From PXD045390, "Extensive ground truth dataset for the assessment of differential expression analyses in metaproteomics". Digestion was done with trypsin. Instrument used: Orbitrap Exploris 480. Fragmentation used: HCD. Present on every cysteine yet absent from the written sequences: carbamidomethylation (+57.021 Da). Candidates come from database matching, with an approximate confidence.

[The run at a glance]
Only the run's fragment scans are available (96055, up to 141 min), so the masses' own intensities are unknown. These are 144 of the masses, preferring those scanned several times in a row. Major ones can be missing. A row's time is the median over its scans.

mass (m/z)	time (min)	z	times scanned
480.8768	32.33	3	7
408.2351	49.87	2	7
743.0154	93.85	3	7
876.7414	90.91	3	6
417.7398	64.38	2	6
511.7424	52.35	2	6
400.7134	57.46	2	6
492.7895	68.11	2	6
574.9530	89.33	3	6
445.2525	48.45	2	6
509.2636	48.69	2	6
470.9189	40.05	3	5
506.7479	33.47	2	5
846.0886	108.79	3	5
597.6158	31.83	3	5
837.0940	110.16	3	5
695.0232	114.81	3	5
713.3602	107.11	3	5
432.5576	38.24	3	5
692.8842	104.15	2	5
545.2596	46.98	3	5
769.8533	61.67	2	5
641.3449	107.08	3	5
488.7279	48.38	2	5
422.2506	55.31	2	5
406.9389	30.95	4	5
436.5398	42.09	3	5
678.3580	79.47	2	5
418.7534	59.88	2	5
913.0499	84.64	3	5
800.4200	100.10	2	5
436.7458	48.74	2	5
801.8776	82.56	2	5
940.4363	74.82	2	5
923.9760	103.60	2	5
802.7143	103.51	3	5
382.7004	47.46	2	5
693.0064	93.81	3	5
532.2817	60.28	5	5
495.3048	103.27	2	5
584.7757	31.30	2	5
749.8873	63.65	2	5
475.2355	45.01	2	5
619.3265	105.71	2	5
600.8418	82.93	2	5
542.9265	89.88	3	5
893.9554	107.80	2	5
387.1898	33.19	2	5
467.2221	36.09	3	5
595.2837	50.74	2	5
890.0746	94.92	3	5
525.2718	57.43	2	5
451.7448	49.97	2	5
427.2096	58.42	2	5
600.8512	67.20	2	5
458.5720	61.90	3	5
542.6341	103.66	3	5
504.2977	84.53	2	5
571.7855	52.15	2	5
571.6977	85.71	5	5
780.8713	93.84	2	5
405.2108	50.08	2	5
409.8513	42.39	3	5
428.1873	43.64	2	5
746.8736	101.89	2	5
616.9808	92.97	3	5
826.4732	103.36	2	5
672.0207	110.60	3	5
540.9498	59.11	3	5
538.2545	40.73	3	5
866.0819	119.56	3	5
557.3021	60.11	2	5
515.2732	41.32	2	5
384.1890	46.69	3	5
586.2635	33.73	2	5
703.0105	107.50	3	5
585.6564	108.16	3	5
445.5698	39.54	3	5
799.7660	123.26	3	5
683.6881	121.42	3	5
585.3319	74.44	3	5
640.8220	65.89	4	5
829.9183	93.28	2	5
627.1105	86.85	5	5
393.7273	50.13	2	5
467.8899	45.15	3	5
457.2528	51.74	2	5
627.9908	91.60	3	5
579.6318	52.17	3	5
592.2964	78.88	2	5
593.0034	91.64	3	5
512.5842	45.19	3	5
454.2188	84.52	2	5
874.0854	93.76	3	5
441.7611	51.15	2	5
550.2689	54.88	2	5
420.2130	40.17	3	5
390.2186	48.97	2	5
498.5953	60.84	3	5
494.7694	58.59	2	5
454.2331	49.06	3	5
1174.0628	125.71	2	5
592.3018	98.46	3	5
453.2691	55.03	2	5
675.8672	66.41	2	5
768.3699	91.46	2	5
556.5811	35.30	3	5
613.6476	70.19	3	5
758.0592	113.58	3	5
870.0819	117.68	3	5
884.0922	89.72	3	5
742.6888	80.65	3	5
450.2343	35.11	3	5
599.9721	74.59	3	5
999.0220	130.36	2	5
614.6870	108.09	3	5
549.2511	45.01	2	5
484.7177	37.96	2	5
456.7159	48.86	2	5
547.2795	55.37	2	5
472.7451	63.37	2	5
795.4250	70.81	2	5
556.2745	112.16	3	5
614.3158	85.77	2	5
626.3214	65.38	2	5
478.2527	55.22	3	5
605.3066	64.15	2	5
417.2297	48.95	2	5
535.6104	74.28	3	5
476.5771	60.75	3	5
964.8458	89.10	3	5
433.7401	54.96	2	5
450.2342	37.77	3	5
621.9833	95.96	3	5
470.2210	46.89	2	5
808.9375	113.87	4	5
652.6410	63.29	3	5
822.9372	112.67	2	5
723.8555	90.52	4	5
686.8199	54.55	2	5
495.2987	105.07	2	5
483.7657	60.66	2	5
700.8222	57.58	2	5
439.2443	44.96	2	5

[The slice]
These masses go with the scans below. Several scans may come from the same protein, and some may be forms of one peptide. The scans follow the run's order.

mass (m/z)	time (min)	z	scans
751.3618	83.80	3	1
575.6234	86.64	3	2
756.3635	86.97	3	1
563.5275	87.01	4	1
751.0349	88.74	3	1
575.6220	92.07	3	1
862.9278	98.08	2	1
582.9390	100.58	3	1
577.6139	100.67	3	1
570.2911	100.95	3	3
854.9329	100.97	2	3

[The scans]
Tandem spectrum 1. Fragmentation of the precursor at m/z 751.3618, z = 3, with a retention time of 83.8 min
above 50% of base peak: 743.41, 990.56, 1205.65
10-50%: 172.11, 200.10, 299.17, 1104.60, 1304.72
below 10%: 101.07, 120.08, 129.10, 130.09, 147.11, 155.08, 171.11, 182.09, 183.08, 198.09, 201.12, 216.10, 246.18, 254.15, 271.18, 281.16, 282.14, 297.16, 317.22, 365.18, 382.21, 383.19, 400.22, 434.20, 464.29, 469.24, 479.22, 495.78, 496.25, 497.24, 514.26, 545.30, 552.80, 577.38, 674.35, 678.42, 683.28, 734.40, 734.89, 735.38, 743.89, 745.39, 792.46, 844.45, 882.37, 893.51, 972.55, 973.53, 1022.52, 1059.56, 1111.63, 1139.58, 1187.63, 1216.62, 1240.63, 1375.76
Assignment: VTGGLM(+15.99)VAETDDHMRFLSEK [15%]; or ASGSVVVAHYAGATVAQMN(+0.98)DFR [10%]
Identified fragments under the best match:
- immonium F, 120.08
- y1-18, 129.10
- y1-17, 130.09
- y1, 147.11
- b2, 201.12
- b4-18, 297.16
- b7, 674.35
- b8, 745.39

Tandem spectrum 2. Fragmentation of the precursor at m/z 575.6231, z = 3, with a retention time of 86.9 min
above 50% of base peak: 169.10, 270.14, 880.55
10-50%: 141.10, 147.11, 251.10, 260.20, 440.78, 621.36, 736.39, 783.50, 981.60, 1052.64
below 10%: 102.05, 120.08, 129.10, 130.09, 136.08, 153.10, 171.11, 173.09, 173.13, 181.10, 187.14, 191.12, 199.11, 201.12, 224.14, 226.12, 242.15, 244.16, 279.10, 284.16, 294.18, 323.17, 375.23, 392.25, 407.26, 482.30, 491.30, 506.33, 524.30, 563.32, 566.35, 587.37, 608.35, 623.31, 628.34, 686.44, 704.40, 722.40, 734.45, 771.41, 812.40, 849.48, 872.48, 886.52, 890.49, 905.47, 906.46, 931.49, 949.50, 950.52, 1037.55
Assignment: IALQGTEAEGM(+15.99)SNLFK [90%]
From: Large ribosomal subunit protein uL10 (rplJ, Q1MIF1, Rhizobium johnstonii)
Identified fragments:
- immonium E, 102.05
- immonium F, 120.08
- y1-18, 129.10
- y1-17, 130.09
- y1, 147.11
- y2, 294.18
- y3, 407.26
- y7, 812.40
Likely co-fragmented peptide: PATPPVLVDIK (2+, m/z 575.35): b2 169.10, y2 260.20, b3 270.14, y3 375.23, b6 563.32, y5 587.37, y6 686.44, y7 783.50, y8 880.55, b9 890.49, y9 981.60, y10 1052.64

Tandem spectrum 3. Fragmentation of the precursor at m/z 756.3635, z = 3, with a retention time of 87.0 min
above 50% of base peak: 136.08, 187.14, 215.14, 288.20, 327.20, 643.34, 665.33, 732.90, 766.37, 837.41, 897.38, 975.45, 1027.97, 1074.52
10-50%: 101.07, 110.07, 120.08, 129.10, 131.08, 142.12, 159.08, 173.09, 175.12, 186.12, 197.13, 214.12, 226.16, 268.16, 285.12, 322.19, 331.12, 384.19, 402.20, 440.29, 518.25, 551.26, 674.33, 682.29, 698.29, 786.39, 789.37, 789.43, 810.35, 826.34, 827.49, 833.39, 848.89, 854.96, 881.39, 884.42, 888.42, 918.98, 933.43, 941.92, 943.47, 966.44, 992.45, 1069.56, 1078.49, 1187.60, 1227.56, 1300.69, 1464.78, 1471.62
Assignment: ASGSVVVAHYAGATVAQM(+15.99)NDFR [90%]
From: Large ribosomal subunit protein uL10 (rplJ, Q1MIF1, Rhizobium johnstonii)
Identified fragments:
- immonium Q, 101.07
- immonium H, 110.07
- immonium F, 120.08
- a2, 131.08
- immonium Y, 136.08
- b2, 159.08
- y1, 175.12
- b4-18, 285.12
- y2, 322.19
- b5-18, 384.19
- b5, 402.20
- y4, 551.26
- y5, 698.29
- y6, 826.34
- y7-64, 833.39
- y7, 897.38
- y17^2, 933.43
Likely co-fragmented peptide: LTATDAPKFEDNEATFDDLR (3+, m/z 757.03): b2 215.14, y2 288.20, y4 518.25, y5 665.33, y6 766.37, y7 837.41, y12 1471.62

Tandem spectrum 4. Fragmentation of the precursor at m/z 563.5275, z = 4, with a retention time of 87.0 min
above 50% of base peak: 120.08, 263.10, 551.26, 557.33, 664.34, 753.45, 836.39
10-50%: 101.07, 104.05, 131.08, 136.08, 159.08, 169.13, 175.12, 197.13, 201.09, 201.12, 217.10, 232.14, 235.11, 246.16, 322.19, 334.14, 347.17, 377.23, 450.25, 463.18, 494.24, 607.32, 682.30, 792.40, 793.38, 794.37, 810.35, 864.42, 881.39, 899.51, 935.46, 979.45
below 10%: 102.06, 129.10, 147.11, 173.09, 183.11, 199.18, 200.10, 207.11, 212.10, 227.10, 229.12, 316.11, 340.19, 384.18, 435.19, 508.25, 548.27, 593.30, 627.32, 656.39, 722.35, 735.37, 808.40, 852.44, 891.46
Compared with scan 3, this peptide measures about 15.99 Da lighter. Shared peaks include that scan's b2, y1, y2 and y4. Moved by the same mass: scan 3's y5 to 682.30, y6 to 810.35, y7 to 881.39.
Assignment: ASGSVVVAHYAGATVAQMNDFR [90%]
From: Large ribosomal subunit protein uL10 (rplJ, Q1MIF1, Rhizobium johnstonii)
Identified fragments:
- immonium Q, 101.07
- immonium M, 104.05
- immonium F, 120.08
- a2, 131.08
- immonium Y, 136.08
- b2, 159.08
- y1, 175.12
- int(AGA), 200.10
- y2, 322.19
- b5-18, 384.18
- y4, 551.26
- b14-18^2, 627.32
- y5, 682.30
- y6, 810.35
- y7, 881.39
Likely co-fragmented peptide: DGVLHAENVPVPEIAK (3+, m/z 563.31): y1 147.11, y5 557.33, b6 593.30, y6 656.39, b7 722.35, y7 753.45, b8 836.39, b9 935.46

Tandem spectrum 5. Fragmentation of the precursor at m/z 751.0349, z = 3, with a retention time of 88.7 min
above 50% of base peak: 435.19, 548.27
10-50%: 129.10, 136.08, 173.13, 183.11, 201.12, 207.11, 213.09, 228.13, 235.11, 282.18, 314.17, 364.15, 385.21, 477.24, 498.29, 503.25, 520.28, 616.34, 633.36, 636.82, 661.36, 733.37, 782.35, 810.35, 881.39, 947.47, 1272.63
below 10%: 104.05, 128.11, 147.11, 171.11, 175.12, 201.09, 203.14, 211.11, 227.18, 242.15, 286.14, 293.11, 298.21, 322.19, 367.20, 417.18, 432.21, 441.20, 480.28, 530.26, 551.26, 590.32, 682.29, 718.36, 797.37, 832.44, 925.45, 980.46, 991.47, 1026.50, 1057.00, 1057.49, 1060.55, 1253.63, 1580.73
Same neutral mass as scan 4, at another charge, but 2 min later. The peaks in common include scan 4's y1, y2, y4, y5, y6 and y7.
Assignment: ASGSVVVAHYAGATVAQMNDFR [90%]
From: Large ribosomal subunit protein uL10 (rplJ, Q1MIF1, Rhizobium johnstonii)
Identified fragments:
- immonium M, 104.05
- immonium Y, 136.08
- y1, 175.12
- y2, 322.19
- y7^2, 441.20
- y4, 551.26
- y5, 682.29
- y14-17^2, 782.35
- y6, 810.35
- y7, 881.39
- y17^2, 925.45
- y8, 980.46
- b14-18, 1253.63
- y14, 1580.73
Likely co-fragmented peptide: LNPDIDVAISDAEK (2+, m/z 750.38): y1 147.11, b2 228.13, y7 733.37, y8 832.44, y9 947.47, y10 1060.55, y12 1272.63

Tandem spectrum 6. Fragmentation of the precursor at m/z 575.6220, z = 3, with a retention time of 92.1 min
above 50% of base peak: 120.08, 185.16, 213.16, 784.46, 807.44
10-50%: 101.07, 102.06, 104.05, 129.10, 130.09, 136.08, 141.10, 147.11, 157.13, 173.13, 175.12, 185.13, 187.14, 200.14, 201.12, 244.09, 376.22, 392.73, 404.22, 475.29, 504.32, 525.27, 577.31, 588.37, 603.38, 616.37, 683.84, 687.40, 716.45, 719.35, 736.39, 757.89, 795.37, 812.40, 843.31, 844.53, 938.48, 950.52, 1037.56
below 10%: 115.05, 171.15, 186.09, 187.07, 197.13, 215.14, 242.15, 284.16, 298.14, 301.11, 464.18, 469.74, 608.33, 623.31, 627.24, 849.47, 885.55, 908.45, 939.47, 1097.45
Assignment: IALQGTEAEGM(+15.99)SNLFK [90%]
From: Large ribosomal subunit protein uL10 (rplJ, Q1MIF1, Rhizobium johnstonii)
Identified fragments:
- immonium Q, 101.07
- immonium E, 102.06
- immonium M, 104.05
- immonium F, 120.08
- y1-18, 129.10
- y1-17, 130.09
- y1, 147.11
- a2, 157.13
- b2, 185.13
- y5, 608.33
- y7-17, 795.37
- y7, 812.40

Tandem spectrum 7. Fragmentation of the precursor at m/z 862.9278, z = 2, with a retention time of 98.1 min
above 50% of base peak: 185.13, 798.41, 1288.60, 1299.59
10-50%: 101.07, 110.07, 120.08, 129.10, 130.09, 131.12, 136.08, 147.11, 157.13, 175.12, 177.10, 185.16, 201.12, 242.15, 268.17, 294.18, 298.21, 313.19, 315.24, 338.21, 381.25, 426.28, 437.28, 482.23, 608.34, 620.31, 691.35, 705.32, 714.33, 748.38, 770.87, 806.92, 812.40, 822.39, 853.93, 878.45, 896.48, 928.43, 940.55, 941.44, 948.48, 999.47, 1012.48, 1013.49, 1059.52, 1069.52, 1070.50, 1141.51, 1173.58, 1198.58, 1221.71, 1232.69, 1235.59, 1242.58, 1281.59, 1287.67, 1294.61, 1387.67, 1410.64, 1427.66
The same neutral mass as scan 6, at another charge, but 6 min later. Shared peaks include scan 6's b2, y1, y5 and y7.
Assignment: IALQGTEAEGM(+15.99)SNLFK [99%]
From: Large ribosomal subunit protein uL10 (rplJ, Q1MIF1, Rhizobium johnstonii)
Identified fragments:
- immonium Q, 101.07
- immonium F, 120.08
- y1-18, 129.10
- y1-17, 130.09
- y1, 147.11
- a2, 157.13
- b2, 185.13
- int(LQ), 242.15
- y2, 294.18
- b3, 298.21
- int(ALQ), 313.19
- b4, 426.28
- y5, 608.34
- y13-18^2, 705.32
- y13^2, 714.33
- y14^2, 770.87
- y7, 812.40
- prec-18^2, 853.93
- y8, 941.44
- y9-64, 948.48
- y9, 1012.48
- y10, 1141.51
- y12-64, 1235.59
- y11, 1242.58
- y12-18, 1281.59
- y12, 1299.59
- y13, 1427.66

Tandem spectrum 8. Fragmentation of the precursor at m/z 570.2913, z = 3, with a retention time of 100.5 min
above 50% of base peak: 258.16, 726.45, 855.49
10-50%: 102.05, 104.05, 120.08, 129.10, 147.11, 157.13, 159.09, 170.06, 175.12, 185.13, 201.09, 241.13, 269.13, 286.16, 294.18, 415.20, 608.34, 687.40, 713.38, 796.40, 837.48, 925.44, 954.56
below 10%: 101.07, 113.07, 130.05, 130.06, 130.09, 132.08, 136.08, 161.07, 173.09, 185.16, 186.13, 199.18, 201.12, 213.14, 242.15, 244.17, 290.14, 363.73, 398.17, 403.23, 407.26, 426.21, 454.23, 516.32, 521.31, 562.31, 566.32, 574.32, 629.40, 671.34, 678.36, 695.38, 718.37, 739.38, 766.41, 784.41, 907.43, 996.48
Against scan 7, the neutral mass is about 15.99 Da lighter. Shared peaks include that scan's b2, y1, y2 and y5. Shifted by that mass: that scan's y7 to 796.40, y8 to 925.44, y9 to 996.48.
Assignment: IALQGTEAEGMSNLFK [99%]
From: Large ribosomal subunit protein uL10 (rplJ, Q1MIF1, Rhizobium johnstonii)
Identified fragments:
- immonium Q, 101.07
- immonium E, 102.05
- immonium M, 104.05
- immonium F, 120.08
- y1-18, 129.10
- y1-17, 130.09
- y1, 147.11
- a2, 157.13
- b2, 185.13
- y2, 294.18
- y3, 407.26
- y4, 521.31
- b6-18, 566.32
- y5, 608.34
- b7-18, 695.38
- b7, 713.38
- y6, 739.38
- b8-18, 766.41
- b8, 784.41
- y7, 796.40
- y8-18, 907.43
- y8, 925.44
- y9, 996.48
Likely co-fragmented peptide: WVEPLLIDR (2+, m/z 570.83): y1 175.12, b2 286.16, y2 290.14, y3 403.23, b3 415.20, y4 516.32, y5 629.40, y6 726.45, y7 855.49, y8 954.56

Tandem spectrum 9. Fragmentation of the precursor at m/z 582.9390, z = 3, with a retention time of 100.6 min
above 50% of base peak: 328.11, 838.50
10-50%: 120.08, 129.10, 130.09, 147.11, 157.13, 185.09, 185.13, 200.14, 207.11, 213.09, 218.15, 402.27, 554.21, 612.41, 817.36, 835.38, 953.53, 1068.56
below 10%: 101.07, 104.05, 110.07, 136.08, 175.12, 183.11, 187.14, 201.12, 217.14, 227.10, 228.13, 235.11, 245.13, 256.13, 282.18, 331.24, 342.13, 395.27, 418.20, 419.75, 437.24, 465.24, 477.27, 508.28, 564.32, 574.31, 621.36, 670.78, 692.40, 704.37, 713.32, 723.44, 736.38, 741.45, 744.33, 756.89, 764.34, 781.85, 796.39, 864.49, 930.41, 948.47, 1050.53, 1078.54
Assignment: IALQGTEAEGMSNLFK with a calcium ion in place of two protons (+37.947 Da) (unlocalised) [30%]
From: Large ribosomal subunit protein uL10 (rplJ, Q1MIF1, Rhizobium johnstonii), if the peptide is right
Identified fragments:
- immonium Q, 101.07
- immonium M, 104.05
- immonium F, 120.08
- y1-18, 129.10
- y1-17, 130.09
- y1, 147.11
- a2, 157.13
- b2, 185.13
- y14^2, 781.85
- y7, 796.39
- y15^2, 817.36

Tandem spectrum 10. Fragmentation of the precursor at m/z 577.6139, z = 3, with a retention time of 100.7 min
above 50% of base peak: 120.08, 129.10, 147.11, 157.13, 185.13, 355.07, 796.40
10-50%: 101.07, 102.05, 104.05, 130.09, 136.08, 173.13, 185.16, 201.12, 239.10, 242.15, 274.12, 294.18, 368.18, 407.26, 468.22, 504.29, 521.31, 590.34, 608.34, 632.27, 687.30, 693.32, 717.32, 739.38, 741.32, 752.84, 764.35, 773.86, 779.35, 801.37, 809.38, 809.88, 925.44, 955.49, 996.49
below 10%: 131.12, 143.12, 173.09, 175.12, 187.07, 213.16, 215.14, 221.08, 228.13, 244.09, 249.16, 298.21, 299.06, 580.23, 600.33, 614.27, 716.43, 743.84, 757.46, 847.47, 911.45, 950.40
Against scan 8, this peptide measures about 21.97 Da heavier. Recurring here: that scan's y2, y3, y4, y5, y6, y7, y8 and y9.
Assignment: IALQGTEAEGMSNLFK plus a sodium ion in place of a proton (+21.982 Da), site not determined [90%]
From: Large ribosomal subunit protein uL10 (rplJ, Q1MIF1, Rhizobium johnstonii)
Identified fragments:
- immonium Q, 101.07
- immonium E, 102.05
- immonium M, 104.05
- immonium F, 120.08
- y1-18, 129.10
- y1-17, 130.09
- y1, 147.11
- a2, 157.13
- b2, 185.13
- int(EG), 187.07
- int(NL), 228.13
- int(LQ), 242.15
- y2, 294.18
- b3, 298.21
- y3, 407.26
- y4-17, 504.29
- y4, 521.31
- y5, 608.34
- y13^2, 717.32
- y6, 739.38
- y14^2, 773.86
- y7, 796.40
- y15^2, 809.38
- y15^2 isotope, 809.88
- y8, 925.44
- y9, 996.49

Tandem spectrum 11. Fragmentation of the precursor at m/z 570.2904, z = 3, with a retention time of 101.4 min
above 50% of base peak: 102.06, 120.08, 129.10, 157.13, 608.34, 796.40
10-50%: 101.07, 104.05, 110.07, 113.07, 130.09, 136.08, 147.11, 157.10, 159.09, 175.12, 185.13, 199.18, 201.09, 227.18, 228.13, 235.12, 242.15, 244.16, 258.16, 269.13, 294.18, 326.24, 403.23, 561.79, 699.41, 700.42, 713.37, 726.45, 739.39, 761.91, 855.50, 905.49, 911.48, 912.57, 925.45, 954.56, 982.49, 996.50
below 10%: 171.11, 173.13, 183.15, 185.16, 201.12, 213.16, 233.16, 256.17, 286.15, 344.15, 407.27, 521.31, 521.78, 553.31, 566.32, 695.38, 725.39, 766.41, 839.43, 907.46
Same precursor as scan 8. The peaks in common include that scan's y1, y2, y3, y4, y5, y6, y7 and y8.
Assignment: IALQGTEAEGMSNLFK [99%]
From: Large ribosomal subunit protein uL10 (rplJ, Q1MIF1, Rhizobium johnstonii)
Identified fragments:
- immonium Q, 101.07
- immonium E, 102.06
- immonium M, 104.05
- immonium F, 120.08
- y1-18, 129.10
- y1-17, 130.09
- y1, 147.11
- a2, 157.13
- b2, 185.13
- y2, 294.18
- y3, 407.27
- y4, 521.31
- b6-18, 566.32
- y5, 608.34
- b7-18, 695.38
- b7, 713.37
- y6, 739.39
- b8-18, 766.41
- y7, 796.40
- y8, 925.45

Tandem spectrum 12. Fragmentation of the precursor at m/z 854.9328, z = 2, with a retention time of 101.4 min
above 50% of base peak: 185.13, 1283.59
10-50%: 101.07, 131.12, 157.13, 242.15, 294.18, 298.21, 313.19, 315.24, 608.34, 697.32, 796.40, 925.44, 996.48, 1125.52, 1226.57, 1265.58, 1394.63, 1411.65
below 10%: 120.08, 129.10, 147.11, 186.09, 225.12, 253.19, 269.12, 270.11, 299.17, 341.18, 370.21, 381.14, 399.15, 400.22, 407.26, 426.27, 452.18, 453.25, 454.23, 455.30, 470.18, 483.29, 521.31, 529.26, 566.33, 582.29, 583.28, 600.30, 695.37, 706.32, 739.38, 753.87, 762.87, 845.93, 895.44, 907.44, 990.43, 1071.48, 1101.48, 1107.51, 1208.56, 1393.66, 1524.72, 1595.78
Same neutral mass as scan 8, at another charge. Recurring here: scan 8's y2, y3, y4, y5, y6, y7, y8 and y9.
Assignment: IALQGTEAEGMSNLFK [99%]
From: Large ribosomal subunit protein uL10 (rplJ, Q1MIF1, Rhizobium johnstonii)
Identified fragments:
- immonium Q, 101.07
- immonium F, 120.08
- y1-18, 129.10
- y1, 147.11
- a2, 157.13
- b2, 185.13
- int(QG), 186.09
- int(LQ), 242.15
- y2, 294.18
- b3, 298.21
- int(LQG), 299.17
- int(ALQ), 313.19
- int(ALQG), 370.21
- int(LQGT), 400.22
- y3, 407.26
- b4, 426.27
- a5, 455.30
- b5, 483.29
- y4, 521.31
- b6-18, 566.33
- y5, 608.34
- b7-18, 695.37
- y13-18^2, 697.32
- y13^2, 706.32
- y6, 739.38
- y14-18^2, 753.87
- y14^2, 762.87
- y7, 796.40
- prec-18^2, 845.93
- b9-18, 895.44
- y8-18, 907.44
- y8, 925.44
- y9, 996.48
- y10-18, 1107.51
- y10, 1125.52
- y11-18, 1208.56
- y11, 1226.57
- y12-18, 1265.58
- y12, 1283.59
- y13-17, 1394.63
- y13, 1411.65
- y14, 1524.72
- y15, 1595.78

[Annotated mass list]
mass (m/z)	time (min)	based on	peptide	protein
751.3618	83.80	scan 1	VTGGLM(+15.99)VAETDDHMRFLSEK (only a guess)	-
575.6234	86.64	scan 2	IALQGTEAEGM(+15.99)SNLFK	rplJ
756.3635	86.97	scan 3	ASGSVVVAHYAGATVAQM(+15.99)NDFR	rplJ
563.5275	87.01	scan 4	ASGSVVVAHYAGATVAQMNDFR	rplJ
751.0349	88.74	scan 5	ASGSVVVAHYAGATVAQMNDFR	rplJ
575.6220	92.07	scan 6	IALQGTEAEGM(+15.99)SNLFK	rplJ
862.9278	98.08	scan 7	IALQGTEAEGM(+15.99)SNLFK	rplJ
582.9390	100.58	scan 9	IALQGTEAEGMSNLFK with a calcium ion in place of two protons (+37.947 Da); the site is not settled (only a guess)	rplJ, if the peptide is right
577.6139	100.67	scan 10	IALQGTEAEGMSNLFK, carrying a sodium ion in place of a proton (+21.982 Da) at an undetermined site	rplJ
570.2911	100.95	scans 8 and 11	IALQGTEAEGMSNLFK	rplJ
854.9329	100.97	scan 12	IALQGTEAEGMSNLFK	rplJ

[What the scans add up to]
- Scans 2, 3, 4, 5, 6, 7, 8, 10, 11 and 12: 2 peptides of Large ribosomal subunit protein uL10 (rplJ, Q1MIF1, Rhizobium johnstonii). These scans cover residues 19-40 and 60-75 of its 172 residues. Scan 9 may belong here too.